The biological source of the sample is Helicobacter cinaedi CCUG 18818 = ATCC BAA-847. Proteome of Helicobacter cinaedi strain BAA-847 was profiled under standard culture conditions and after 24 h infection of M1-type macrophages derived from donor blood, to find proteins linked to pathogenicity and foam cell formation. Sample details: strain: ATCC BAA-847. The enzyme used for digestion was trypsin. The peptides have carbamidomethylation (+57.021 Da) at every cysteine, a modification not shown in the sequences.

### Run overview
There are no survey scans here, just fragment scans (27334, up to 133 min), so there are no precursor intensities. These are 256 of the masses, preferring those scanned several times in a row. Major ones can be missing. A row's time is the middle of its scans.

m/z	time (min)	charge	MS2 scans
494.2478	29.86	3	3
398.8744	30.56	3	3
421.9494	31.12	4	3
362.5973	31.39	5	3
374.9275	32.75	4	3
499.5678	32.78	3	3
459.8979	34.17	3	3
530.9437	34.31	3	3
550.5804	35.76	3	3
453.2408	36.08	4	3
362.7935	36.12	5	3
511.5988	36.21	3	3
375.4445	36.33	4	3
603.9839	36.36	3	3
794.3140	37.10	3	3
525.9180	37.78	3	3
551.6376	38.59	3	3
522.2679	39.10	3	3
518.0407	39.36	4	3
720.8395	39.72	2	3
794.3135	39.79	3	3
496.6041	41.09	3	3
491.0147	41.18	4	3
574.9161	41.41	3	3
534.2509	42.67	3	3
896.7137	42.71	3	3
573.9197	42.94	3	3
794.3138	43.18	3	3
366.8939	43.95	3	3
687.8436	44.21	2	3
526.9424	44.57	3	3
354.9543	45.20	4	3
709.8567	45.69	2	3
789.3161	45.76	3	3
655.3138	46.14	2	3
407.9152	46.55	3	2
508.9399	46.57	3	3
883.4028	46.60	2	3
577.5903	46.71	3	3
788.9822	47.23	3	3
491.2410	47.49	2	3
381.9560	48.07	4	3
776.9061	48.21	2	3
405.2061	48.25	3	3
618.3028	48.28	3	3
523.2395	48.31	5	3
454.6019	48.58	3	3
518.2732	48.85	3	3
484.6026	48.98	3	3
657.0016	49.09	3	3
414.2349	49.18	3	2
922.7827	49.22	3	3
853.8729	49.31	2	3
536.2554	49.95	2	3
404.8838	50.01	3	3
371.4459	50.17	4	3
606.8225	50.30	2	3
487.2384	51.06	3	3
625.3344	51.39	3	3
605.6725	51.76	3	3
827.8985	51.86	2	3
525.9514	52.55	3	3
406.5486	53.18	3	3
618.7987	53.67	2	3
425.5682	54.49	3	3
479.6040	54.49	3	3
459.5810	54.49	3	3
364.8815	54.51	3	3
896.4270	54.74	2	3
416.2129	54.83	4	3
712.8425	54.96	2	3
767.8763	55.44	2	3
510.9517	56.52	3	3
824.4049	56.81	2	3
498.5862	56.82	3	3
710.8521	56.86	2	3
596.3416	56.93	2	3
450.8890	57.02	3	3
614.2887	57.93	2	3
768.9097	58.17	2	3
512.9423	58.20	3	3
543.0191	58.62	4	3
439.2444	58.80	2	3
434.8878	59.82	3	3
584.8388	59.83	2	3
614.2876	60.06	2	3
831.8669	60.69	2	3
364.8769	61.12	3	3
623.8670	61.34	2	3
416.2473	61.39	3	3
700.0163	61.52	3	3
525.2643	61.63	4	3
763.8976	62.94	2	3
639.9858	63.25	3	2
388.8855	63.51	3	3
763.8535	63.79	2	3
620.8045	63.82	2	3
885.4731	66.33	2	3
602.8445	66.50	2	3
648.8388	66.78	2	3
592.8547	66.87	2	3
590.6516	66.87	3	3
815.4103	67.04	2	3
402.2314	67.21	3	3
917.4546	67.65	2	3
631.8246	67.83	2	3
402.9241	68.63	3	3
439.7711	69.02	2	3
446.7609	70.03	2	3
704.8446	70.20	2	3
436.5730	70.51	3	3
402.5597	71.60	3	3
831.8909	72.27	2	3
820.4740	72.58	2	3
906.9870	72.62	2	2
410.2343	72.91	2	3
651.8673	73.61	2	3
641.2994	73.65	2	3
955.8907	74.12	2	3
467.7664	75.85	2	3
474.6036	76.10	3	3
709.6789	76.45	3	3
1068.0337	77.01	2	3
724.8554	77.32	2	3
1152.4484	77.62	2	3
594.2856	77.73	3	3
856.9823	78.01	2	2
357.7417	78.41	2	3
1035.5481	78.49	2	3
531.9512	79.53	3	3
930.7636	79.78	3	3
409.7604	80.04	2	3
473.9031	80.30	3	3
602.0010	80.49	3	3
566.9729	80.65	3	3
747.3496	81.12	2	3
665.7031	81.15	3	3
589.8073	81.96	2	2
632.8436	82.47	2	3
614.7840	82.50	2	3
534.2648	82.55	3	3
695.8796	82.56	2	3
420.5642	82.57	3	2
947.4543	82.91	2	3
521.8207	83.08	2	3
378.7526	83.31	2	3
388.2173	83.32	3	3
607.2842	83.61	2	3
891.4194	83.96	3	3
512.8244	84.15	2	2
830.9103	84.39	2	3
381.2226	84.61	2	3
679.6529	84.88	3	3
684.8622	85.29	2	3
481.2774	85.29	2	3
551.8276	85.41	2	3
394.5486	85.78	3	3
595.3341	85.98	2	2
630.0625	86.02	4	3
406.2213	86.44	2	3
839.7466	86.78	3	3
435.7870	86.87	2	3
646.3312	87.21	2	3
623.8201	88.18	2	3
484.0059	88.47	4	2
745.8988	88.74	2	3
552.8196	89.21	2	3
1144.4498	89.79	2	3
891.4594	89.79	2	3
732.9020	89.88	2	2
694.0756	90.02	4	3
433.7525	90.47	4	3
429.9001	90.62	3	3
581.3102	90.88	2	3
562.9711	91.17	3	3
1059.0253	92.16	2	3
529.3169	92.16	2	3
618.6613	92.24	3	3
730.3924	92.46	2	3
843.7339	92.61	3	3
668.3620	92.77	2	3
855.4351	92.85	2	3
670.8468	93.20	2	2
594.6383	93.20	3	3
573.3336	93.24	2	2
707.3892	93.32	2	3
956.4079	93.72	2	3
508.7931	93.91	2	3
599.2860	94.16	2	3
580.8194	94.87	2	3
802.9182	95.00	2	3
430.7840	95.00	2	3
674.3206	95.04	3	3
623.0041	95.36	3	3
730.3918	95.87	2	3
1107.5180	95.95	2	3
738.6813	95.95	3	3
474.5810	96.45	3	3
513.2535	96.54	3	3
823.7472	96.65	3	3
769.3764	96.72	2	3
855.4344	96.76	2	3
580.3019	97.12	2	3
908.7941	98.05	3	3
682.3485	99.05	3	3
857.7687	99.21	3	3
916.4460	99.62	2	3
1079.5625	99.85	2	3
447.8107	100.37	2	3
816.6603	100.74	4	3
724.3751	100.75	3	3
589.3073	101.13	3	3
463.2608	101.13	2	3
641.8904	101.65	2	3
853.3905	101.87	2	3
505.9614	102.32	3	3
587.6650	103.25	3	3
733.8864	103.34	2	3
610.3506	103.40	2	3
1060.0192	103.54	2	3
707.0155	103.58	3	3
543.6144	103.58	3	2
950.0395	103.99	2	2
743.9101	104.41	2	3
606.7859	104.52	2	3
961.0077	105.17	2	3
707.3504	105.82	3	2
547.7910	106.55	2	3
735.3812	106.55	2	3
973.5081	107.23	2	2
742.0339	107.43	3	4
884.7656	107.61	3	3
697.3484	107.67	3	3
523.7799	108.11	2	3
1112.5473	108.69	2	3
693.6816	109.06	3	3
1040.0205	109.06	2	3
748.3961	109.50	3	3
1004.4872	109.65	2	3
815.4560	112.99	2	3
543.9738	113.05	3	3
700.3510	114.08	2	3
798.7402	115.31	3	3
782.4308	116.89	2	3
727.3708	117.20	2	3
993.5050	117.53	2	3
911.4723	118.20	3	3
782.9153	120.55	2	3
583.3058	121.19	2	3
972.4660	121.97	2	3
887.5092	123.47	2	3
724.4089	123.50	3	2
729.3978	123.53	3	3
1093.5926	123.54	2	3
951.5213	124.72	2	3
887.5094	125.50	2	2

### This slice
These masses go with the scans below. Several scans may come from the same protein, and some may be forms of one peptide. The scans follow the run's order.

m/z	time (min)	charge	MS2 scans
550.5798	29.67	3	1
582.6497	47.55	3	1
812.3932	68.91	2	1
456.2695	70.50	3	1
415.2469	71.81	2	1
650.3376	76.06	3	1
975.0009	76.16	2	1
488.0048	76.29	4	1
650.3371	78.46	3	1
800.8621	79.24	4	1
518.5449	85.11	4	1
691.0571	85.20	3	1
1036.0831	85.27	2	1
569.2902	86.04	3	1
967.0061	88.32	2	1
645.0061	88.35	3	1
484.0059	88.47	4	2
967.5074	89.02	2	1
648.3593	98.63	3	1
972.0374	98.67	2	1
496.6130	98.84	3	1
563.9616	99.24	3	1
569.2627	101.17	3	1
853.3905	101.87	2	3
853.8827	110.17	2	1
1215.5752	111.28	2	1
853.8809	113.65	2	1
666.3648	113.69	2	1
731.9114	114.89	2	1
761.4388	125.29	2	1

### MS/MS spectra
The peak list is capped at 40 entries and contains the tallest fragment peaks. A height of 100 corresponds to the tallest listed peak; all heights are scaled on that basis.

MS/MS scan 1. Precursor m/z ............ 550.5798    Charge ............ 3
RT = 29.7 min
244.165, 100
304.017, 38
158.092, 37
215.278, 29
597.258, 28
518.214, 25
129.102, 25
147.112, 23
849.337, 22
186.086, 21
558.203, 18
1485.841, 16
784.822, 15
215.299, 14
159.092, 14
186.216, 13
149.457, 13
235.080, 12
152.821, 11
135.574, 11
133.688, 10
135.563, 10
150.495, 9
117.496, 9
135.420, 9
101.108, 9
Proposed sequence: NAADWHDGHMRDPK [60%]
Labelled peaks: 147.112 [y1]; 244.165 [y2]; 186.086 [b2]; 129.102 [y1-H2O]; 849.337 [b8-H2O]; 158.092 [a2]; 101.108 [immonium K]; 159.092 [immonium W]

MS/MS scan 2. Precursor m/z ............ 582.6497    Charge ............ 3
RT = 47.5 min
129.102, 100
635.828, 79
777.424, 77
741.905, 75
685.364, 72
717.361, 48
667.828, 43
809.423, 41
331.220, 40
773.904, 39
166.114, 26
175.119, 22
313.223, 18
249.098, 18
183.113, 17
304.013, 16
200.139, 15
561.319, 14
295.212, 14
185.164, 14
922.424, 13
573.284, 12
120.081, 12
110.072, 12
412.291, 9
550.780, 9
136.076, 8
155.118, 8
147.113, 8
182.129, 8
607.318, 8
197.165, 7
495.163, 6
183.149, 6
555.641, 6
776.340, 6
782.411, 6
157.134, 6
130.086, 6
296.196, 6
Proposed sequence: KAIVGLNSAVAEM(ox)DRR [90%]
Labelled peaks: 175.119 [y1]; 331.220 [y2]; 166.114 [y2^2]; 667.828 [y12^2]; 717.361 [y13^2]; 773.904 [y14^2]; 809.423 [y15^2]; 200.139 [b2]; 313.223 [b3]; 412.291 [b4]; 776.340 [y6-NH3]; 635.828 [y12-CH4SO^2]; 685.364 [y13-CH4SO^2]; 741.905 [y14-CH4SO^2]; 777.424 [y15-CH4SO^2]; 182.129 [b2-H2O]; 183.113 [b2-NH3]; 295.212 [b3-H2O]; 296.196 [b3-NH3]; 561.319 [prec-CH4SO^3]

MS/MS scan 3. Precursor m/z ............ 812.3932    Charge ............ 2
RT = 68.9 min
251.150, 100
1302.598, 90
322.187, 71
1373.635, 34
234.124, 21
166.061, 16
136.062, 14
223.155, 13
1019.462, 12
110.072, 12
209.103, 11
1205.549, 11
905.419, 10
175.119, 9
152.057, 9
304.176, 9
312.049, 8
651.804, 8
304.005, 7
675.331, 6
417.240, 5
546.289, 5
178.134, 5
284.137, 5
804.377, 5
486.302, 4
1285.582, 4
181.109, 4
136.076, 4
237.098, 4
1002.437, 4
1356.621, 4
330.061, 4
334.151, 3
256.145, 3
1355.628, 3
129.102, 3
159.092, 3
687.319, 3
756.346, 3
Proposed sequence: LHAPWNTEEEIER [99%]
Labelled peaks: 175.119 [y1]; 546.289 [y4]; 675.331 [y5]; 804.377 [y6]; 905.419 [y7]; 1019.462 [y8]; 1205.549 [y9]; 1302.598 [y10]; 651.804 [y10^2]; 1373.635 [y11]; 687.319 [y11^2]; 251.150 [b2]; 322.187 [b3]; 1002.437 [y8-NH3]; 1285.582 [y10-NH3]; 1355.628 [y11-H2O]; 304.176 [b3-H2O]; 223.155 [a2]; 181.109 [internal-HA-CO]; 209.103 [internal-HA]; 256.145 [internal-PW-CO]; 284.137 [internal-PW]; 110.072 [immonium H]; 159.092 [immonium W]; 1356.621 [y11-H2O+i]

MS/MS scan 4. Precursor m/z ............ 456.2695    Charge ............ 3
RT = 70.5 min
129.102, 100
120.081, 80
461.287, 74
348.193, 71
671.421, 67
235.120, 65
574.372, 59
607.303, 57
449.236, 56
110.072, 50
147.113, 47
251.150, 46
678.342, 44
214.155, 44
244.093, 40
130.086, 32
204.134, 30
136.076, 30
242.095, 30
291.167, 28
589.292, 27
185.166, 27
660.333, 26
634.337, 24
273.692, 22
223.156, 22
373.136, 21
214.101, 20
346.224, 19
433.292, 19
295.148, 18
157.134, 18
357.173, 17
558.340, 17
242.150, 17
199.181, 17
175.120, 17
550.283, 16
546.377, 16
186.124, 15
Proposed sequence: LPHLLIAGTTGSGK via the M+2 peak [98%]
Labelled peaks: 147.113 [y1]; 204.134 [y2]; 291.167 [y3]; 449.236 [y5]; 550.283 [y6]; 607.303 [y7]; 678.342 [y8]; 461.287 [b4]; 574.372 [b5]; 129.102 [y1-H2O]; 130.086 [y1-NH3]; 186.124 [y2-H2O]; 589.292 [y7-H2O]; 295.148 [y7-H2O^2]; 660.333 [y8-H2O]; 433.292 [a4]; 546.377 [a5]; 223.156 [internal-HL-CO]; 235.120 [internal-PH]; 242.150 [internal-IAG]; 251.150 [internal-HL]; 110.072 [immonium H]

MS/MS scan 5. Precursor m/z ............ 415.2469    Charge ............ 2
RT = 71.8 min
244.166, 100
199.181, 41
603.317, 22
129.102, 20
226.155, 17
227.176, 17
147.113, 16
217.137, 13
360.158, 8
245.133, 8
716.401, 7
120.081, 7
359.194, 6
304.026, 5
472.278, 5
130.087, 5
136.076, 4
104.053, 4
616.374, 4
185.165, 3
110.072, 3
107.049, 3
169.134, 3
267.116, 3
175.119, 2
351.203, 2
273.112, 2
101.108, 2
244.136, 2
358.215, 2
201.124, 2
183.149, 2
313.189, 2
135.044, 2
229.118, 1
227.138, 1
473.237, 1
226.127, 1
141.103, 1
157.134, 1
Proposed sequence: LLMIDPK [99%]
Labelled peaks: 147.113 [y1]; 244.166 [y2]; 359.194 [y3]; 472.278 [y4]; 603.317 [y5]; 716.401 [y6]; 227.176 [b2]; 358.215 [b3]; 129.102 [y1-H2O]; 130.087 [y1-NH3]; 226.155 [y2-H2O]; 227.138 [y2-NH3]; 199.181 [a2]; 201.124 [internal-ID-CO]; 217.137 [internal-LM-CO]; 229.118 [internal-ID]; 245.133 [internal-LM]; 360.158 [internal-MID]; 101.108 [immonium K]; 104.053 [immonium M]

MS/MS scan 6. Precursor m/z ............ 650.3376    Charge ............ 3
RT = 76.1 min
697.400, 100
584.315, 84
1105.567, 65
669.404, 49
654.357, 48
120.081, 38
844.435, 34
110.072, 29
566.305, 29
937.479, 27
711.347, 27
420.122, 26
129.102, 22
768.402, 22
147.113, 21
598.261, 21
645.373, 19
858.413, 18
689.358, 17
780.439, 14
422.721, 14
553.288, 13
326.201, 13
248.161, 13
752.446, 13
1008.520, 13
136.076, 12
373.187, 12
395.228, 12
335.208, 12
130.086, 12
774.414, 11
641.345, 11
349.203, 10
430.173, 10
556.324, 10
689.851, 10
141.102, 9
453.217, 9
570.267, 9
Proposed sequence: SRVPGSIM(ox)PAYEHLFTK [99%]
Labelled peaks: 147.113 [y1]; 248.161 [y2]; 395.228 [y3]; 645.373 [y5]; 774.414 [y6]; 937.479 [y7]; 1008.520 [y8]; 1105.567 [y9]; 553.288 [y9^2]; 584.315 [b6]; 697.400 [b7]; 349.203 [b7^2]; 844.435 [b8]; 422.721 [b8^2]; 129.102 [y1-H2O]; 130.086 [y1-NH3]; 566.305 [b6-H2O]; 780.439 [b8-CH4SO]; 556.324 [a6]; 669.404 [a7]; 430.173 [internal-YEH]; 598.261 [internal-PAYEH]; 711.347 [internal-PAYEHL]; 110.072 [immonium H]; 120.081 [immonium F]; 136.076 [immonium Y]

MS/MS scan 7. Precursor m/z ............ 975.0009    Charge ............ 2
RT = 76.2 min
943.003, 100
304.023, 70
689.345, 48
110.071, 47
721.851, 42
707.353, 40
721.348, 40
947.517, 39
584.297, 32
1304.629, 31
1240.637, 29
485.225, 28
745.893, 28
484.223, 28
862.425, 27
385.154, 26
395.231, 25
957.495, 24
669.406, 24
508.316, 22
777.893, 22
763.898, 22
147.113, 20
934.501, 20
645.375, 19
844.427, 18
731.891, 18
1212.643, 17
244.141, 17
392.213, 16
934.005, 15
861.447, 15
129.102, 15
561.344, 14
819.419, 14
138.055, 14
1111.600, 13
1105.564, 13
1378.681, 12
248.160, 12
The same neutral mass as scan 6, in a different charge state and at about the same time. The peaks in common include scan 6's b8, y1, y2, y3, y5 and y9.
Proposed sequence: SRVPGSIM(ox)PAYEHLFTK [90%]
Labelled peaks: 147.113 [y1]; 248.160 [y2]; 395.231 [y3]; 508.316 [y4]; 645.375 [y5]; 1105.564 [y9]; 244.141 [b2]; 844.427 [b8]; 1304.629 [b12]; 721.348 [b13^2]; 777.893 [b14^2]; 129.102 [y1-H2O]; 1240.637 [b12-CH4SO]; 943.003 [prec-CH4SO^2]; 110.071 [immonium H]; 721.851 [b13^2+i]

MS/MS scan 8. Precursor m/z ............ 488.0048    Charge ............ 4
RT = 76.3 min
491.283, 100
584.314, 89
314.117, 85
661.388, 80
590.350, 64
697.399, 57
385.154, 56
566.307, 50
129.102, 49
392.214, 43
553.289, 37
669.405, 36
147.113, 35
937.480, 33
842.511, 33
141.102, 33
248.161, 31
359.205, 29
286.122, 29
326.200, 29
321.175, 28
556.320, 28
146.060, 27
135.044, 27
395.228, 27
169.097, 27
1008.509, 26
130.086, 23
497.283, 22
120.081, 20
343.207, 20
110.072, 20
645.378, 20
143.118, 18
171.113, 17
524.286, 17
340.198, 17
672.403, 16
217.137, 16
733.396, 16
Same neutral mass as scan 6, in a different charge state and at about the same time. The peaks in common include scan 6's b7, y1, y2, y3, y5, y7, y8 and y9^2.
Proposed sequence: SRVPGSIM(ox)PAYEHLFTK [99%]
Labelled peaks: 147.113 [y1]; 248.161 [y2]; 395.228 [y3]; 645.378 [y5]; 937.480 [y7]; 1008.509 [y8]; 553.289 [y9^2]; 343.207 [b3]; 497.283 [b5]; 584.314 [b6]; 697.399 [b7]; 129.102 [y1-H2O]; 130.086 [y1-NH3]; 491.283 [y4-NH3]; 566.307 [b6-H2O]; 340.198 [b7-H2O^2]; 556.320 [a6]; 669.405 [a7]; 141.102 [internal-PA-CO]; 169.097 [internal-PA]; 110.072 [immonium H]; 120.081 [immonium F]

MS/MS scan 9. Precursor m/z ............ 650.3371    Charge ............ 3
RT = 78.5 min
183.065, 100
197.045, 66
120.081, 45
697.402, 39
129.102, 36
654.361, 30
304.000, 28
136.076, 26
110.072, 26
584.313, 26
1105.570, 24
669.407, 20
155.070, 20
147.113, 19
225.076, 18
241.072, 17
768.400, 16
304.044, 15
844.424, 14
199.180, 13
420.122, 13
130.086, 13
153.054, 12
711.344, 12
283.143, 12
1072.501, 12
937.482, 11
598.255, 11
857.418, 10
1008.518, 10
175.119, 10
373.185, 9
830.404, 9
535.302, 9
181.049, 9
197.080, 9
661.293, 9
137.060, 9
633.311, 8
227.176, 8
Same neutral mass as scan 8, at another charge, but 2 min later. Shared peaks include that scan's b6, b7, y1, y7 and y8.
Proposed sequence: SRVPGSIM(ox)PAYEHLFTK [90%]
Labelled peaks: 147.113 [y1]; 937.482 [y7]; 1008.518 [y8]; 1105.570 [y9]; 584.313 [b6]; 697.402 [b7]; 129.102 [y1-H2O]; 130.086 [y1-NH3]; 669.407 [a7]; 711.344 [internal-PAYEHL]; 110.072 [immonium H]; 120.081 [immonium F]; 136.076 [immonium Y]

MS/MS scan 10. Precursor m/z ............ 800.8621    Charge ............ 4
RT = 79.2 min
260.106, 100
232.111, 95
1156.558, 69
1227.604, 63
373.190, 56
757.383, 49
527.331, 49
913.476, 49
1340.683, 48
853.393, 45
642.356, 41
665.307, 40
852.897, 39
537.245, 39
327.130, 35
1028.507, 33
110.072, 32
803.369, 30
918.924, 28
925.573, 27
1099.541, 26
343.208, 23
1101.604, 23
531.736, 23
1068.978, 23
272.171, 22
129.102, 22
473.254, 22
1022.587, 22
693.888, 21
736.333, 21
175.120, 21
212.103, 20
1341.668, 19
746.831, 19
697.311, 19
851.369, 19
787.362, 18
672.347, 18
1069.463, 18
Proposed sequence: none found

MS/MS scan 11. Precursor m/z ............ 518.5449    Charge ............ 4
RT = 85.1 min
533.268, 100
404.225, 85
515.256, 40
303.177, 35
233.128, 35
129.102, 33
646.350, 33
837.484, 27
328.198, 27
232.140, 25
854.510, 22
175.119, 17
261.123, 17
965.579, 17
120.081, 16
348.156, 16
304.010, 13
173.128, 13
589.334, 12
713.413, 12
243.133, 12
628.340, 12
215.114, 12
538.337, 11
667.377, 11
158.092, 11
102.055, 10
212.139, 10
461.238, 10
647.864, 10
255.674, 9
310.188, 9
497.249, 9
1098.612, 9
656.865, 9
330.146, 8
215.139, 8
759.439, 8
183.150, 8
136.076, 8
Proposed sequence: KAQPIEGLKPYSLLETAGR [99%]
Labelled peaks: 175.119 [y1]; 232.140 [y2]; 303.177 [y3]; 404.225 [y4]; 533.268 [y5]; 646.350 [y6]; 759.439 [y7]; 328.198 [b3]; 538.337 [b5]; 667.377 [b6]; 837.484 [b8]; 965.579 [b9]; 656.865 [b12^2]; 713.413 [b13^2]; 158.092 [y1-NH3]; 215.114 [y2-NH3]; 515.256 [y5-H2O]; 628.340 [y6-H2O]; 310.188 [b3-H2O]; 647.864 [b12-H2O^2]; 215.139 [internal-IE-CO]; 233.128 [internal-PY-CO]; 243.133 [internal-IE]; 261.123 [internal-PY]; 330.146 [internal-PYS-H2O]; 348.156 [internal-PYS]; 461.238 [internal-PYSL]; 102.055 [immonium E]; 136.076 [immonium Y]

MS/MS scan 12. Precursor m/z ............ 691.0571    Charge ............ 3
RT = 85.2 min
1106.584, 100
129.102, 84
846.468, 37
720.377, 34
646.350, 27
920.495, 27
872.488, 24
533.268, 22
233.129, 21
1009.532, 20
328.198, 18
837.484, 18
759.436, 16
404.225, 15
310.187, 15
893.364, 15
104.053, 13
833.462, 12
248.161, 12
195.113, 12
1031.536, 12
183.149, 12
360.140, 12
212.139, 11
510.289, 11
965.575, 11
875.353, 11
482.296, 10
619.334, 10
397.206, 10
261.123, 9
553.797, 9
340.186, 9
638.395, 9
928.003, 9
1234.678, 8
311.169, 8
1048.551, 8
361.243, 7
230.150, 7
The same neutral mass as scan 11, in a different charge state and at about the same time. Shared peaks include scan 11's b3, b8, b9, y4, y5, y6 and y7.
Proposed sequence: KAQPIEGLKPYSLLETAGR [99%]
Labelled peaks: 404.225 [y4]; 533.268 [y5]; 646.350 [y6]; 759.436 [y7]; 846.468 [y8]; 1009.532 [y9]; 1106.584 [y10]; 553.797 [y10^2]; 1234.678 [y11]; 872.488 [y16^2]; 328.198 [b3]; 837.484 [b8]; 965.575 [b9]; 928.003 [y17-NH3^2]; 310.187 [b3-H2O]; 311.169 [b3-NH3]; 233.129 [internal-PY-CO]; 261.123 [internal-PY]; 340.186 [internal-PIE]; 397.206 [internal-PIEG]; 510.289 [internal-PIEGL]
Likely co-fragmented peptide: TKSDMGDASMQSITEEITK (3+, m/z 691.32): 230.150 [b2]; 248.161 [y2]; 361.243 [y3]; 619.334 [y5]; 720.377 [y6]; 833.462 [y7]; 893.364 [b9]; 920.495 [y8]; 1048.551 [y9]

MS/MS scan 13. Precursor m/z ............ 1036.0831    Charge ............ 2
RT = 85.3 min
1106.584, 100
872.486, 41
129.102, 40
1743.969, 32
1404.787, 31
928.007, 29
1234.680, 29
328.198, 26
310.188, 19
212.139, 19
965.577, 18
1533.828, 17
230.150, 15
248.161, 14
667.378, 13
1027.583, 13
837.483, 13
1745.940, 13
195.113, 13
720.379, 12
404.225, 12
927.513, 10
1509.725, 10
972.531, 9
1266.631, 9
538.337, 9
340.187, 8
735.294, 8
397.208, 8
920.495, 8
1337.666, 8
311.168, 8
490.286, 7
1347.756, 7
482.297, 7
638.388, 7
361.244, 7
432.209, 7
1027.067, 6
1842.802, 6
Same neutral mass as scan 11, in a different charge state and at about the same time. Recurring here: that scan's b3, b5, b6, b8, b9 and y4.
Proposed sequence: KAQPIEGLKPYSLLETAGR [90%]
Labelled peaks: 404.225 [y4]; 1106.584 [y10]; 1234.680 [y11]; 1347.756 [y12]; 1404.787 [y13]; 1533.828 [y14]; 1743.969 [y16]; 872.486 [y16^2]; 328.198 [b3]; 538.337 [b5]; 667.378 [b6]; 837.483 [b8]; 965.577 [b9]; 927.513 [y17-H2O^2]; 928.007 [y17-NH3^2]; 310.188 [b3-H2O]; 311.168 [b3-NH3]; 1027.067 [prec-H2O^2]; 340.187 [internal-PIE]; 397.208 [internal-PIEG]; 638.388 [internal-PIEGLK]

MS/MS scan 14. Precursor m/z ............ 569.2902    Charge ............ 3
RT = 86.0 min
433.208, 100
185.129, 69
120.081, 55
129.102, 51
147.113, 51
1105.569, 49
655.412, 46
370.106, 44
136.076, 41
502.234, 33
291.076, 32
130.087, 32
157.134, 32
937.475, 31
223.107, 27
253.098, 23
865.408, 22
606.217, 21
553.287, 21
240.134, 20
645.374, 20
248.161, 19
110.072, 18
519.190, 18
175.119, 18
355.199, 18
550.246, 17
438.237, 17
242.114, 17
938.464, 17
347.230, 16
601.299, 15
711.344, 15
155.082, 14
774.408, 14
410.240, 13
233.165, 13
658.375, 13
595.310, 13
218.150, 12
Against scan 7, the neutral mass is about 243.14 Da lighter. Shared peaks include that scan's y1, y2, y5 and y9. Moved by the same mass: scan 7's b8 to 601.299 (b6 here).
Proposed sequence: VPGSIM(ox)PAYEHLFTK [90%]
Labelled peaks: 147.113 [y1]; 248.161 [y2]; 645.374 [y5]; 774.408 [y6]; 937.475 [y7]; 1105.569 [y9]; 553.287 [y9^2]; 601.299 [b6]; 129.102 [y1-H2O]; 130.087 [y1-NH3]; 242.114 [internal-PGS]; 355.199 [internal-PGSI]; 502.234 [internal-PGSIM(ox)]; 711.344 [internal-PAYEHL]; 110.072 [immonium H]; 120.081 [immonium F]; 136.076 [immonium Y]

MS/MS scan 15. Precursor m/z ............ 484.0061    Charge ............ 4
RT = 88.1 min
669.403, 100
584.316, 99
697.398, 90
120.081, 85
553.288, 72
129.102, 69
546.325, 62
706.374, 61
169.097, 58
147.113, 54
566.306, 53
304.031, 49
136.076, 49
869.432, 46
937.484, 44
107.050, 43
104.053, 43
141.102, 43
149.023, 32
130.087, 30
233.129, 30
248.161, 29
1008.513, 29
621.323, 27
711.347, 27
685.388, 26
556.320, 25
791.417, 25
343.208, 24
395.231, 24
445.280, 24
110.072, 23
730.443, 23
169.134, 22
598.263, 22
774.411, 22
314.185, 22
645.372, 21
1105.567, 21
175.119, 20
Compared with scan 7, this peptide measures about 15.99 Da lighter. The peaks in common include that scan's y1, y2, y3, y5 and y9.
Proposed sequence: SRVPGSIMPAYEHLFTK [99%]
Labelled peaks: 147.113 [y1]; 248.161 [y2]; 395.231 [y3]; 645.372 [y5]; 774.411 [y6]; 937.484 [y7]; 1008.513 [y8]; 1105.567 [y9]; 553.288 [y9^2]; 343.208 [b3]; 584.316 [b6]; 697.398 [b7]; 129.102 [y1-H2O]; 130.087 [y1-NH3]; 314.185 [y5-H2O^2]; 566.306 [b6-H2O]; 556.320 [a6]; 669.403 [a7]; 141.102 [internal-PA-CO]; 169.097 [internal-PA]; 598.263 [internal-PAYEH]; 711.347 [internal-PAYEHL]; 104.053 [immonium M]; 110.072 [immonium H]; 120.081 [immonium F]; 136.076 [immonium Y]

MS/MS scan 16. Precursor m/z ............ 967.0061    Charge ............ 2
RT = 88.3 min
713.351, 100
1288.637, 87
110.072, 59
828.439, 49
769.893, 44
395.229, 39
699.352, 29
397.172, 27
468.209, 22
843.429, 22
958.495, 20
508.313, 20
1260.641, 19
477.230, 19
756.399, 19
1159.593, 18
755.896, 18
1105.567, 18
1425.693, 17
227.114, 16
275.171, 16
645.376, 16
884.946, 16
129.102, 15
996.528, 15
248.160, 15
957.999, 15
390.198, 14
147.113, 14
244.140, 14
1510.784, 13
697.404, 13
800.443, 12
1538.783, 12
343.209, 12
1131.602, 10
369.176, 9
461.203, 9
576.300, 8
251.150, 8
Same neutral mass as scan 15, at another charge and at about the same time. The peaks in common include scan 15's b3, b7, y1, y2, y3, y5 and y9.
Proposed sequence: SRVPGSIMPAYEHLFTK [99%]
Labelled peaks: 147.113 [y1]; 248.160 [y2]; 395.229 [y3]; 508.313 [y4]; 645.376 [y5]; 1105.567 [y9]; 244.140 [b2]; 343.209 [b3]; 697.404 [b7]; 828.439 [b8]; 996.528 [b10]; 1159.593 [b11]; 1288.637 [b12]; 1425.693 [b13]; 713.351 [b13^2]; 1538.783 [b14]; 769.893 [b14^2]; 843.429 [b15^2]; 129.102 [y1-H2O]; 756.399 [y6-H2O]; 227.114 [b2-NH3]; 884.946 [b16-H2O^2]; 800.443 [a8]; 1131.602 [a11]; 1260.641 [a12]; 1510.784 [a14]; 957.999 [prec-H2O^2]; 958.495 [prec-NH3^2]; 251.150 [internal-HL]; 461.203 [internal-PAYE]; 110.072 [immonium H]

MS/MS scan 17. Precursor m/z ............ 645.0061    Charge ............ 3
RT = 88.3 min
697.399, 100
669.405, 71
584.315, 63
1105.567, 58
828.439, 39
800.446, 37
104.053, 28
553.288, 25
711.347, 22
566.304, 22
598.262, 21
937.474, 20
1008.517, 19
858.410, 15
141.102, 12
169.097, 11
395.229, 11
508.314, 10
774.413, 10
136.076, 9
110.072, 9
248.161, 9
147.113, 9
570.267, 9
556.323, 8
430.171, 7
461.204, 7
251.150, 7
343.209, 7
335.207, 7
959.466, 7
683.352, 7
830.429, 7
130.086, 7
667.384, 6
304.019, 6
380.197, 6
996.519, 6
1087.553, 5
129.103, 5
The same neutral mass as scan 15, at another charge and at about the same time. Shared peaks include that scan's y1, y2, y3, y6, y7, y8, y9 and y9^2.
Proposed sequence: SRVPGSIMPAYEHLFTK [99%]
Labelled peaks: 147.113 [y1]; 248.161 [y2]; 395.229 [y3]; 508.314 [y4]; 774.413 [y6]; 937.474 [y7]; 1008.517 [y8]; 1105.567 [y9]; 553.288 [y9^2]; 343.209 [b3]; 584.315 [b6]; 697.399 [b7]; 828.439 [b8]; 129.103 [y1-H2O]; 130.086 [y1-NH3]; 1087.553 [y9-H2O]; 566.304 [b6-H2O]; 556.323 [a6]; 669.405 [a7]; 800.446 [a8]; 141.102 [internal-PA-CO]; 169.097 [internal-PA]; 251.150 [internal-HL]; 430.171 [internal-YEH]; 461.204 [internal-PAYE]; 598.262 [internal-PAYEH]; 711.347 [internal-PAYEHL]; 104.053 [immonium M]; 110.072 [immonium H]; 136.076 [immonium Y]

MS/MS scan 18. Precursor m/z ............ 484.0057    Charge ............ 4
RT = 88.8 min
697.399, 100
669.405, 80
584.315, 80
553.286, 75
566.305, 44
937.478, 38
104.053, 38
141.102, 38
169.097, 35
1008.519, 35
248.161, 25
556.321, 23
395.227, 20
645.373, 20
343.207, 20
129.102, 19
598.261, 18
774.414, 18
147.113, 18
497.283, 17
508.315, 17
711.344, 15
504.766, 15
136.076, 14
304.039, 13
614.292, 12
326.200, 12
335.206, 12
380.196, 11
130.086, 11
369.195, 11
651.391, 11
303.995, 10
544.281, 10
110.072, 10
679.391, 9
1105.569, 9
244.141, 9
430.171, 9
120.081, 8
Same precursor as scan 15. The peaks in common include scan 15's y2, y3, y5, y6, y7, y8, y9 and y9^2.
Proposed sequence: SRVPGSIMPAYEHLFTK [99%]
Labelled peaks: 147.113 [y1]; 248.161 [y2]; 395.227 [y3]; 508.315 [y4]; 645.373 [y5]; 774.414 [y6]; 937.478 [y7]; 1008.519 [y8]; 504.766 [y8^2]; 1105.569 [y9]; 553.286 [y9^2]; 369.195 [y9^3]; 244.141 [b2]; 343.207 [b3]; 497.283 [b5]; 584.315 [b6]; 697.399 [b7]; 129.102 [y1-H2O]; 130.086 [y1-NH3]; 544.281 [y9-H2O^2]; 566.305 [b6-H2O]; 679.391 [b7-H2O]; 556.321 [a6]; 669.405 [a7]; 141.102 [internal-PA-CO]; 169.097 [internal-PA]; 380.196 [internal-EHL]; 430.171 [internal-YEH]; 598.261 [internal-PAYEH]; 711.344 [internal-PAYEHL]; 104.053 [immonium M]; 110.072 [immonium H]; 120.081 [immonium F]; 136.076 [immonium Y]

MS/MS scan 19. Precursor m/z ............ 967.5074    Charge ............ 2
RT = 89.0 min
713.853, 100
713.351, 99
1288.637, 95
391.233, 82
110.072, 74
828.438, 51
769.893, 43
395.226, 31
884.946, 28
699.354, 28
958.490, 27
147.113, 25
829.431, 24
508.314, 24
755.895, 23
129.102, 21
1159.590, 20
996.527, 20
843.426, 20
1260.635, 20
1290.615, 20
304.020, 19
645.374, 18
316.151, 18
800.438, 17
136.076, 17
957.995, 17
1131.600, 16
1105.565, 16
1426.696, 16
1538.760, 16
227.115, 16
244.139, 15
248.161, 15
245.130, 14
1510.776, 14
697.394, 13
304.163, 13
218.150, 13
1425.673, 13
Proposed sequence: SRVPGSIMPAYEHLFTK via the M+1 peak [99%]
Labelled peaks: 147.113 [y1]; 248.161 [y2]; 395.226 [y3]; 508.314 [y4]; 645.374 [y5]; 1105.565 [y9]; 244.139 [b2]; 697.394 [b7]; 828.438 [b8]; 996.527 [b10]; 1159.590 [b11]; 1288.637 [b12]; 1425.673 [b13]; 713.351 [b13^2]; 1538.760 [b14]; 769.893 [b14^2]; 843.426 [b15^2]; 129.102 [y1-H2O]; 227.115 [b2-NH3]; 884.946 [b16-H2O^2]; 800.438 [a8]; 1131.600 [a11]; 1260.635 [a12]; 1510.776 [a14]; 957.995 [prec-H2O^2]; 958.490 [prec-NH3^2]; 245.130 [internal-IM]; 110.072 [immonium H]; 136.076 [immonium Y]; 713.853 [b13^2+i]

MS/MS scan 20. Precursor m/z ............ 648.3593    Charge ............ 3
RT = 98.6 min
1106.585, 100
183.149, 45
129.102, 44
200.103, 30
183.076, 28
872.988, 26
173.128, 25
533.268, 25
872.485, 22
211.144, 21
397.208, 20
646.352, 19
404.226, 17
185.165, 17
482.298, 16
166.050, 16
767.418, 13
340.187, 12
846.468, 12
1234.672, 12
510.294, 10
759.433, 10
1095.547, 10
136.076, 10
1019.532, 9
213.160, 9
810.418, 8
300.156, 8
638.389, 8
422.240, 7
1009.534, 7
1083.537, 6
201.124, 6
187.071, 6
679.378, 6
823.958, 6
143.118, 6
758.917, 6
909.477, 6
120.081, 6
Relative to scan 12, the neutral mass is about 128.09 Da lighter. The peaks in common include that scan's y5, y6, y7, y8, y9, y10, y11 and y16^2. Moved by the same mass: scan 12's b3 to 200.103 (b2 here).
Proposed sequence: AQPIEGLKPYSLLETAGR [99%]
Labelled peaks: 404.226 [y4]; 533.268 [y5]; 646.352 [y6]; 759.433 [y7]; 846.468 [y8]; 1009.534 [y9]; 1106.585 [y10]; 1234.672 [y11]; 767.418 [y14^2]; 823.958 [y15^2]; 872.485 [y16^2]; 200.103 [b2]; 183.076 [b2-NH3]; 173.128 [internal-SL-CO]; 183.149 [internal-PI-CO]; 187.071 [internal-EG]; 201.124 [internal-SL]; 211.144 [internal-PI]; 300.156 [internal-IEG]; 340.187 [internal-PIE]; 397.208 [internal-PIEG]; 510.294 [internal-PIEGL]; 638.389 [internal-PIEGLK]; 136.076 [immonium Y]; 872.988 [y16^2+i]

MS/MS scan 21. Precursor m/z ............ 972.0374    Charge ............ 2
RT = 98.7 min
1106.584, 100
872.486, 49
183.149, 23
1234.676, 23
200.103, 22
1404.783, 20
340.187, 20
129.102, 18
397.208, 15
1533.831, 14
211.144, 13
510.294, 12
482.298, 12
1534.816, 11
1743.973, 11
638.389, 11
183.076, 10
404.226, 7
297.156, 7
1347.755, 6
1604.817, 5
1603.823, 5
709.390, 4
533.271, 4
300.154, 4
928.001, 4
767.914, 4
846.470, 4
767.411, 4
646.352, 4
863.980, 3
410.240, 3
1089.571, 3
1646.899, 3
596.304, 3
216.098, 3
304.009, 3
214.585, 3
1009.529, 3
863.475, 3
Same neutral mass as scan 20, in a different charge state and at about the same time. Shared peaks include scan 20's y5, y6, y8, y9, y10, y11, y14^2 and y16^2.
Proposed sequence: AQPIEGLKPYSLLETAGR [99%]
Labelled peaks: 404.226 [y4]; 533.271 [y5]; 646.352 [y6]; 846.470 [y8]; 1009.529 [y9]; 1106.584 [y10]; 1234.676 [y11]; 1347.755 [y12]; 1404.783 [y13]; 1533.831 [y14]; 767.411 [y14^2]; 1646.899 [y15]; 1743.973 [y16]; 872.486 [y16^2]; 200.103 [b2]; 297.156 [b3]; 410.240 [b4]; 596.304 [b6]; 709.390 [b7]; 1089.571 [y10-NH3]; 863.475 [y16-H2O^2]; 863.980 [y16-NH3^2]; 928.001 [y17-NH3^2]; 183.076 [b2-NH3]; 183.149 [internal-PI-CO]; 211.144 [internal-PI]; 300.154 [internal-IEG]; 340.187 [internal-PIE]; 397.208 [internal-PIEG]; 510.294 [internal-PIEGL]; 638.389 [internal-PIEGLK]; 767.914 [y14^2+i]

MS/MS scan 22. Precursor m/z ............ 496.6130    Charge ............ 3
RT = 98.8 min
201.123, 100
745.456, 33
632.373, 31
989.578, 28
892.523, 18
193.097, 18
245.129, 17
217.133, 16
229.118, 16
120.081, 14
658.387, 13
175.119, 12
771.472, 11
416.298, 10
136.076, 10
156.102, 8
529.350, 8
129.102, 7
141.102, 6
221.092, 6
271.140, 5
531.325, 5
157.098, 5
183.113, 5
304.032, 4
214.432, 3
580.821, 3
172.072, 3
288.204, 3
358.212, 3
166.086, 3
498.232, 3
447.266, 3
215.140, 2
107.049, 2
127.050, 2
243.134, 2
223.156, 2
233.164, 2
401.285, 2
Proposed sequence: DIVGNPFITDLKR [99%]
Labelled peaks: 175.119 [y1]; 416.298 [y3]; 531.325 [y4]; 632.373 [y5]; 745.456 [y6]; 892.523 [y7]; 989.578 [y8]; 580.821 [y10^2]; 229.118 [b2]; 201.123 [a2]; 129.102 [internal-VG-CO]; 157.098 [internal-VG]; 172.072 [internal-GN]; 215.140 [internal-IT]; 217.133 [internal-PF-CO]; 245.129 [internal-PF]; 271.140 [internal-VGN]; 358.212 [internal-PFI]; 120.081 [immonium F]

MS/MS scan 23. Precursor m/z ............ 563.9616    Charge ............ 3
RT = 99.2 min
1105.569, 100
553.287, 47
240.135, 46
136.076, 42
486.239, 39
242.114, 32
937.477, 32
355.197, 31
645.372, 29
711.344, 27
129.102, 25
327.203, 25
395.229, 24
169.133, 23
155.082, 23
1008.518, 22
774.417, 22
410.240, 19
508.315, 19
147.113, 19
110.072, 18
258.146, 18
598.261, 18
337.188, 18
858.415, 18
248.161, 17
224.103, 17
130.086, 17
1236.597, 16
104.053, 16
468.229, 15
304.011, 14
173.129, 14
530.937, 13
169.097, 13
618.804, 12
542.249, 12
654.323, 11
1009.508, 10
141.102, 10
Compared with scan 14, this peptide measures about 15.99 Da lighter. Shared peaks include that scan's y1, y2, y5, y6, y7, y9 and y9^2.
Proposed sequence: VPGSIMPAYEHLFTK [99%]
Labelled peaks: 147.113 [y1]; 248.161 [y2]; 395.229 [y3]; 508.315 [y4]; 645.372 [y5]; 774.417 [y6]; 937.477 [y7]; 1008.518 [y8]; 1105.569 [y9]; 553.287 [y9^2]; 618.804 [y10^2]; 530.937 [y14^3]; 129.102 [y1-H2O]; 130.086 [y1-NH3]; 169.133 [a2]; 141.102 [internal-PA-CO]; 155.082 [internal-PG]; 169.097 [internal-PA]; 224.103 [internal-PGS-H2O]; 240.135 [internal-GSI-H2O]; 242.114 [internal-PGS]; 258.146 [internal-GSI]; 355.197 [internal-PGSI]; 486.239 [internal-PGSIM]; 598.261 [internal-PAYEH]; 711.344 [internal-PAYEHL]; 104.053 [immonium M]; 110.072 [immonium H]; 136.076 [immonium Y]

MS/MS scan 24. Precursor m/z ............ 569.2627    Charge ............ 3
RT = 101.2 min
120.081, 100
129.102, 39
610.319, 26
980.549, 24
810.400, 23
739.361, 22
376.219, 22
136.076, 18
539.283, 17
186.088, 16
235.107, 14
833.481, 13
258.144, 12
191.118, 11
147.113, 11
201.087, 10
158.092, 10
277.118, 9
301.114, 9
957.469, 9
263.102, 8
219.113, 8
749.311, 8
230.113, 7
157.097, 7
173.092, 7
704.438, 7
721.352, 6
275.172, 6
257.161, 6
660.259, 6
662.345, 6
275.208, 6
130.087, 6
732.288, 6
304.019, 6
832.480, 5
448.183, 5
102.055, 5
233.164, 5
Proposed sequence: NADFETAFAEAYTQK [99%]
Labelled peaks: 147.113 [y1]; 275.172 [y2]; 376.219 [y3]; 539.283 [y4]; 610.319 [y5]; 739.361 [y6]; 810.400 [y7]; 957.469 [y8]; 186.088 [b2]; 301.114 [b3]; 448.183 [b4]; 749.311 [b7]; 129.102 [y1-H2O]; 130.087 [y1-NH3]; 257.161 [y2-H2O]; 258.144 [y2-NH3]; 721.352 [y6-H2O]; 660.259 [b6-H2O]; 732.288 [b7-NH3]; 158.092 [a2]; 173.092 [internal-TA]; 191.118 [internal-AF-CO]; 201.087 [internal-AE]; 219.113 [internal-AF]; 230.113 [internal-TQ]; 235.107 [internal-AY]; 263.102 [internal-DF]; 277.118 [internal-FE]; 102.055 [immonium E]; 120.081 [immonium F]; 136.076 [immonium Y]

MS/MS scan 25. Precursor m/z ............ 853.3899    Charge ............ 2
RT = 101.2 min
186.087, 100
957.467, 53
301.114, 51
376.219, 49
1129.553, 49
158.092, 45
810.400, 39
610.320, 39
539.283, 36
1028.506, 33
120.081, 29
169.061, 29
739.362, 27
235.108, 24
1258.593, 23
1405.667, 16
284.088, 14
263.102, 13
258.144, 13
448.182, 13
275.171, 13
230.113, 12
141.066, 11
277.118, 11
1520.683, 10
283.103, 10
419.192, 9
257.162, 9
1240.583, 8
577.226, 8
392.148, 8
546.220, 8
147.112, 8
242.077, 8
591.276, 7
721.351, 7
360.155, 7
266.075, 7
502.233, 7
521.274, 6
Same neutral mass as scan 24, in a different charge state and at about the same time. Shared peaks include scan 24's y1, y2, y3, y4, y5, y6, y7 and y8.
Proposed sequence: NADFETAFAEAYTQK [99%]
Labelled peaks: 147.112 [y1]; 275.171 [y2]; 376.219 [y3]; 539.283 [y4]; 610.320 [y5]; 739.362 [y6]; 810.400 [y7]; 957.467 [y8]; 1028.506 [y9]; 1129.553 [y10]; 1258.593 [y11]; 1405.667 [y12]; 1520.683 [y13]; 186.087 [b2]; 301.114 [b3]; 448.182 [b4]; 577.226 [b5]; 257.162 [y2-H2O]; 258.144 [y2-NH3]; 521.274 [y4-H2O]; 721.351 [y6-H2O]; 1240.583 [y11-H2O]; 169.061 [b2-NH3]; 283.103 [b3-H2O]; 284.088 [b3-NH3]; 158.092 [a2]; 230.113 [internal-TQ]; 235.108 [internal-AY]; 263.102 [internal-DF]; 277.118 [internal-FE]; 392.148 [internal-DFE]; 419.192 [internal-AFAE]; 120.081 [immonium F]

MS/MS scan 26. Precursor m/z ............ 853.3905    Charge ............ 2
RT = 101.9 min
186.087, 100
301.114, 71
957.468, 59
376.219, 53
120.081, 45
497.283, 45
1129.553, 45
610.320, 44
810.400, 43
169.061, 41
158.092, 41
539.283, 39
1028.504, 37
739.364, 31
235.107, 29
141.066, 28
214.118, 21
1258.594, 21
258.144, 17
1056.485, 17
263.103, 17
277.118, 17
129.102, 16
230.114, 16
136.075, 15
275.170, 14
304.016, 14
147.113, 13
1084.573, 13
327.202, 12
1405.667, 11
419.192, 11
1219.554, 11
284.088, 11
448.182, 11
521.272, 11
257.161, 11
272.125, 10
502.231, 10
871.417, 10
The same neutral mass as scan 24, in a different charge state. Recurring here: scan 24's y1, y2, y3, y4, y5, y6, y7 and y8.
Proposed sequence: NADFETAFAEAYTQK [99%]
Labelled peaks: 147.113 [y1]; 275.170 [y2]; 376.219 [y3]; 539.283 [y4]; 610.320 [y5]; 739.364 [y6]; 810.400 [y7]; 957.468 [y8]; 1028.504 [y9]; 1129.553 [y10]; 1258.594 [y11]; 1405.667 [y12]; 186.087 [b2]; 301.114 [b3]; 448.182 [b4]; 129.102 [y1-H2O]; 257.161 [y2-H2O]; 258.144 [y2-NH3]; 521.272 [y4-H2O]; 169.061 [b2-NH3]; 284.088 [b3-NH3]; 158.092 [a2]; 230.114 [internal-TQ]; 235.107 [internal-AY]; 263.103 [internal-DF]; 272.125 [internal-AEA]; 277.118 [internal-FE]; 419.192 [internal-AFAE]; 120.081 [immonium F]; 136.075 [immonium Y]

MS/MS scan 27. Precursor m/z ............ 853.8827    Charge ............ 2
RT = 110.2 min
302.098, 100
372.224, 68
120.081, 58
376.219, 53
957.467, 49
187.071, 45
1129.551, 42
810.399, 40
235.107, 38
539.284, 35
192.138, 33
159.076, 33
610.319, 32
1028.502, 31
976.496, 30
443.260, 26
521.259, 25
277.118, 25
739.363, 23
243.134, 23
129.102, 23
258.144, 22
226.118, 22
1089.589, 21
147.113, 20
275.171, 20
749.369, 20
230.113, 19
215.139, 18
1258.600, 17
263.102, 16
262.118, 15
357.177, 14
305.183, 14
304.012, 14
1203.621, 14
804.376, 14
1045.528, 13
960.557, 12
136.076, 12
Compared with scan 26, the neutral mass is about 0.98 Da heavier. Recurring here: scan 26's y4, y5, y6, y7, y8, y9, y10 and y11. Moved by the same mass: that scan's b2 to 187.071, b3 to 302.098.
Proposed sequence: N(deam)ADFETAFAEAYTQK [98%]
Labelled peaks: 147.113 [y1]; 275.171 [y2]; 376.219 [y3]; 539.284 [y4]; 610.319 [y5]; 739.363 [y6]; 810.399 [y7]; 957.467 [y8]; 1028.502 [y9]; 1129.551 [y10]; 1258.600 [y11]; 187.071 [b2]; 302.098 [b3]; 129.102 [y1-H2O]; 258.144 [y2-NH3]; 159.076 [a2]; 230.113 [internal-TQ]; 235.107 [internal-AY]; 263.102 [internal-DF]; 277.118 [internal-FE]; 120.081 [immonium F]; 136.076 [immonium Y]

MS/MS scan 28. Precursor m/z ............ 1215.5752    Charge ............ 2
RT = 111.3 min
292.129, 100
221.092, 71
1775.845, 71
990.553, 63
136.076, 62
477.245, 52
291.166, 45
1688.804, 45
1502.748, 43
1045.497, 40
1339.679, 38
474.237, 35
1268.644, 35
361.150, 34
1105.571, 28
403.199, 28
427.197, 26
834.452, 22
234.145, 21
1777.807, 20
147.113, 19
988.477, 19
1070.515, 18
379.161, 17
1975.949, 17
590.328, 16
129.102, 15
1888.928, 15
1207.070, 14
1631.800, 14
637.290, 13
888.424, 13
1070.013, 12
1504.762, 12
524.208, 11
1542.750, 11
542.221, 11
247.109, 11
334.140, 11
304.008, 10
Proposed sequence: YGAYSLSGEYAYDRPFLWGSK [99%]
Labelled peaks: 147.113 [y1]; 234.145 [y2]; 291.166 [y3]; 477.245 [y4]; 590.328 [y5]; 834.452 [y7]; 990.553 [y8]; 1105.571 [y9]; 1268.644 [y10]; 1339.679 [y11]; 1502.748 [y12]; 1631.800 [y13]; 1688.804 [y14]; 1775.845 [y15]; 888.424 [y15^2]; 1888.928 [y16]; 1975.949 [y17]; 988.477 [y17^2]; 1070.013 [y18^2]; 221.092 [b2]; 292.129 [b3]; 542.221 [b5]; 129.102 [y1-H2O]; 524.208 [b5-H2O]; 1207.070 [prec-NH3^2]; 379.161 [internal-GAYS]; 136.076 [immonium Y]; 1070.515 [y18^2+i]

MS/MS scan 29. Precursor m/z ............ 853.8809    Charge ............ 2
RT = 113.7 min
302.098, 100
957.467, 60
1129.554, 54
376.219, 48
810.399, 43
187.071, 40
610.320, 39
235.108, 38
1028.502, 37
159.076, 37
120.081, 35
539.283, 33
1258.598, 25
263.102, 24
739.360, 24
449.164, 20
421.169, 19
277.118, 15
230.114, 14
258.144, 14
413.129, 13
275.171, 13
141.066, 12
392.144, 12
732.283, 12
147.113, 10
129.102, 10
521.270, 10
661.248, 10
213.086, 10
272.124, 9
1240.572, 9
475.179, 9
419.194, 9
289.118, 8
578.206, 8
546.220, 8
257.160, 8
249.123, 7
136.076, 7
Same precursor as scan 27, but 3 min later. Shared peaks include that scan's y4, y5, y6, y7, y8, y9, y10 and y11.
Proposed sequence: N(deam)ADFETAFAEAYTQK [99%]
Labelled peaks: 147.113 [y1]; 275.171 [y2]; 376.219 [y3]; 539.283 [y4]; 610.320 [y5]; 739.360 [y6]; 810.399 [y7]; 957.467 [y8]; 1028.502 [y9]; 1129.554 [y10]; 1258.598 [y11]; 187.071 [b2]; 302.098 [b3]; 449.164 [b4]; 578.206 [b5]; 129.102 [y1-H2O]; 257.160 [y2-H2O]; 258.144 [y2-NH3]; 521.270 [y4-H2O]; 1240.572 [y11-H2O]; 661.248 [b6-H2O]; 732.283 [b7-H2O]; 159.076 [a2]; 421.169 [a4]; 230.114 [internal-TQ]; 235.108 [internal-AY]; 249.123 [internal-FE-CO]; 263.102 [internal-DF]; 272.124 [internal-AEA]; 277.118 [internal-FE]; 392.144 [internal-DFE]; 419.194 [internal-AFAE]; 120.081 [immonium F]; 136.076 [immonium Y]

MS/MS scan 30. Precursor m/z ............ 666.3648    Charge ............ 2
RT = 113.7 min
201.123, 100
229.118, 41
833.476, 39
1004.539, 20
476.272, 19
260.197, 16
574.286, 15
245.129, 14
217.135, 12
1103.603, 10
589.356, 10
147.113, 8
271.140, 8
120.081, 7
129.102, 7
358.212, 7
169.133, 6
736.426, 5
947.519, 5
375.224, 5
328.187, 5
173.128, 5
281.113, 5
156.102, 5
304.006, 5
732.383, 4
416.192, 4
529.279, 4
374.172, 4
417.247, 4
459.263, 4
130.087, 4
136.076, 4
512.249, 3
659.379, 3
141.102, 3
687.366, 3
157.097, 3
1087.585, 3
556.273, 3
Compared with scan 22, the neutral mass is about 156.10 Da lighter. The peaks in common include scan 22's b2. Moved by the same mass: scan 22's y3 to 260.197 (y2 here), y4 to 375.224 (y3 here), y5 to 476.272 (y4 here), y6 to 589.356 (y5 here), y7 to 736.426 (y6 here).
Proposed sequence: DIVGNPFITDLK [99%]
Labelled peaks: 147.113 [y1]; 260.197 [y2]; 375.224 [y3]; 476.272 [y4]; 589.356 [y5]; 736.426 [y6]; 833.476 [y7]; 947.519 [y8]; 1004.539 [y9]; 1103.603 [y10]; 229.118 [b2]; 328.187 [b3]; 129.102 [y1-H2O]; 130.087 [y1-NH3]; 201.123 [a2]; 157.097 [internal-VG]; 217.135 [internal-PF-CO]; 245.129 [internal-PF]; 271.140 [internal-VGN]; 358.212 [internal-PFI]; 416.192 [internal-GNPF]; 459.263 [internal-PFIT]; 574.286 [internal-PFITD]; 687.366 [internal-PFITDL]; 120.081 [immonium F]

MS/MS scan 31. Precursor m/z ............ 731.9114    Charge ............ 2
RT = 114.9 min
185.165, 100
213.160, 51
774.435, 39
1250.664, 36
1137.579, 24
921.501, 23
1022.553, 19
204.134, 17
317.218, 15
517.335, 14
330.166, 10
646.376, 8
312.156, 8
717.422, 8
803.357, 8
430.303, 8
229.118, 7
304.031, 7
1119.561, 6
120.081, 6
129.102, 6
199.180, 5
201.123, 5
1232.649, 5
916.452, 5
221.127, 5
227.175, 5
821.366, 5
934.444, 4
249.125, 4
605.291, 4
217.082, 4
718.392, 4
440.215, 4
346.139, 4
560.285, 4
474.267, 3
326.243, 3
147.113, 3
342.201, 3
Proposed sequence: VILDTFGAESLLGK [99%]
Labelled peaks: 147.113 [y1]; 204.134 [y2]; 317.218 [y3]; 430.303 [y4]; 517.335 [y5]; 646.376 [y6]; 774.435 [y8]; 921.501 [y9]; 1022.553 [y10]; 1137.579 [y11]; 1250.664 [y12]; 213.160 [b2]; 326.243 [b3]; 129.102 [y1-H2O]; 1119.561 [y11-H2O]; 560.285 [y11-H2O^2]; 1232.649 [y12-H2O]; 185.165 [a2]; 199.180 [internal-IL-CO]; 201.123 [internal-SL]; 217.082 [internal-DT]; 221.127 [internal-TF-CO]; 227.175 [internal-IL]; 229.118 [internal-LD]; 249.125 [internal-TF]; 312.156 [internal-LDT-H2O]; 330.166 [internal-LDT]; 342.201 [internal-ILD]; 120.081 [immonium F]

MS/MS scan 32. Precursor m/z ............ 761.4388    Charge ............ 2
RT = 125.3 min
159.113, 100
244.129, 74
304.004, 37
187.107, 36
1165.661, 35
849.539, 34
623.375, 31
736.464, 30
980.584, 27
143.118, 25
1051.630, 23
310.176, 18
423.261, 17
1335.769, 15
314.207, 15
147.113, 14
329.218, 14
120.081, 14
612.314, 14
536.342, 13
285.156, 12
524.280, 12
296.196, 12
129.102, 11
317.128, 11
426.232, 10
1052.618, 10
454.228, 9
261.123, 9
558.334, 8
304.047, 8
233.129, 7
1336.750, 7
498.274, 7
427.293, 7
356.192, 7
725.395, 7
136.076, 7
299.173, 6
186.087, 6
Proposed sequence: SVGLNAMILSLLYK [99%]
Labelled peaks: 147.113 [y1]; 310.176 [y2]; 423.261 [y3]; 536.342 [y4]; 623.375 [y5]; 736.464 [y6]; 849.539 [y7]; 980.584 [y8]; 1051.630 [y9]; 1165.661 [y10]; 1335.769 [y12]; 187.107 [b2]; 244.129 [b3]; 129.102 [y1-H2O]; 454.228 [b5-NH3]; 524.280 [b6-H2O]; 159.113 [a2]; 186.087 [internal-NA]; 285.156 [internal-GLN]; 296.196 [internal-ILS-H2O]; 299.173 [internal-LNA]; 314.207 [internal-ILS]; 317.128 [internal-NAM]; 356.192 [internal-GLNA]; 427.293 [internal-ILSL]; 136.076 [immonium Y]

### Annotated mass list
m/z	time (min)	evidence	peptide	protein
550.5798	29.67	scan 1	NAADWHDGHMRDPK (uncertain)	fixO, if the peptide is right
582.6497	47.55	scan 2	KAIVGLNSAVAEM(ox)DRR	FtsK/SpoIIIE
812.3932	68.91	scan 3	LHAPWNTEEEIER	FtsK/SpoIIIE
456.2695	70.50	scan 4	LPHLLIAGTTGSGK via the M+2 peak	FtsK/SpoIIIE
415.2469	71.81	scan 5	LLMIDPK	FtsK/SpoIIIE
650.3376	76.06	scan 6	SRVPGSIM(ox)PAYEHLFTK	fixO
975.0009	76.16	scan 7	SRVPGSIM(ox)PAYEHLFTK	fixO
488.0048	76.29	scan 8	SRVPGSIM(ox)PAYEHLFTK	fixO
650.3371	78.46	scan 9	SRVPGSIM(ox)PAYEHLFTK	fixO
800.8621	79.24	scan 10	unlabelled	-
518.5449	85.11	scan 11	KAQPIEGLKPYSLLETAGR	fixO
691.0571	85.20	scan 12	KAQPIEGLKPYSLLETAGR	fixO
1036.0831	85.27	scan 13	KAQPIEGLKPYSLLETAGR	fixO
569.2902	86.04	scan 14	VPGSIM(ox)PAYEHLFTK	fixO
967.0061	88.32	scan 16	SRVPGSIMPAYEHLFTK	fixO
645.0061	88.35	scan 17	SRVPGSIMPAYEHLFTK	fixO
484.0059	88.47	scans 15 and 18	SRVPGSIMPAYEHLFTK	fixO
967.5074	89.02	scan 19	SRVPGSIMPAYEHLFTK via the M+1 peak	fixO
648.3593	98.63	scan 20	AQPIEGLKPYSLLETAGR	fixO
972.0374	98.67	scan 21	AQPIEGLKPYSLLETAGR	fixO
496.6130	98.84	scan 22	DIVGNPFITDLKR	FtsK/SpoIIIE
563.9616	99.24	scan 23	VPGSIMPAYEHLFTK	fixO
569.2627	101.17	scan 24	NADFETAFAEAYTQK	fixO
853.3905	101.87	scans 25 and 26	NADFETAFAEAYTQK	fixO
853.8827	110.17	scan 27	N(deam)ADFETAFAEAYTQK	fixO
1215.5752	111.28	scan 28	YGAYSLSGEYAYDRPFLWGSK	fixO
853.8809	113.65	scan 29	N(deam)ADFETAFAEAYTQK	fixO
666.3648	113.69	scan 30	DIVGNPFITDLK	FtsK/SpoIIIE
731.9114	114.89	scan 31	VILDTFGAESLLGK	FtsK/SpoIIIE
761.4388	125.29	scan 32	SVGLNAMILSLLYK	FtsK/SpoIIIE

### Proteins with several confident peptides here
- Scans 2, 3, 4, 5, 22, 30, 31 and 32: 8 peptides of DNA segregation ATPase (FtsK/SpoIIIE, A0AAI8QH95). These scans cover residues 745-785, 793-799, 822-837, 939-952 and 968-980 of its 1076 residues.
- Scans 6, 7, 8, 9, 11, 12, 13, 14, 15, 16, 17, 18, 19, 20, 21, 23, 24, 25, 26, 27, 28 and 29: 6 peptides of Cb-type cytochrome C oxidase subunit II (fixO, A0AAI8QI36). These scans cover residues 35-53, 79-99 and 127-158 of its 246 residues. Scan 1 may belong here too.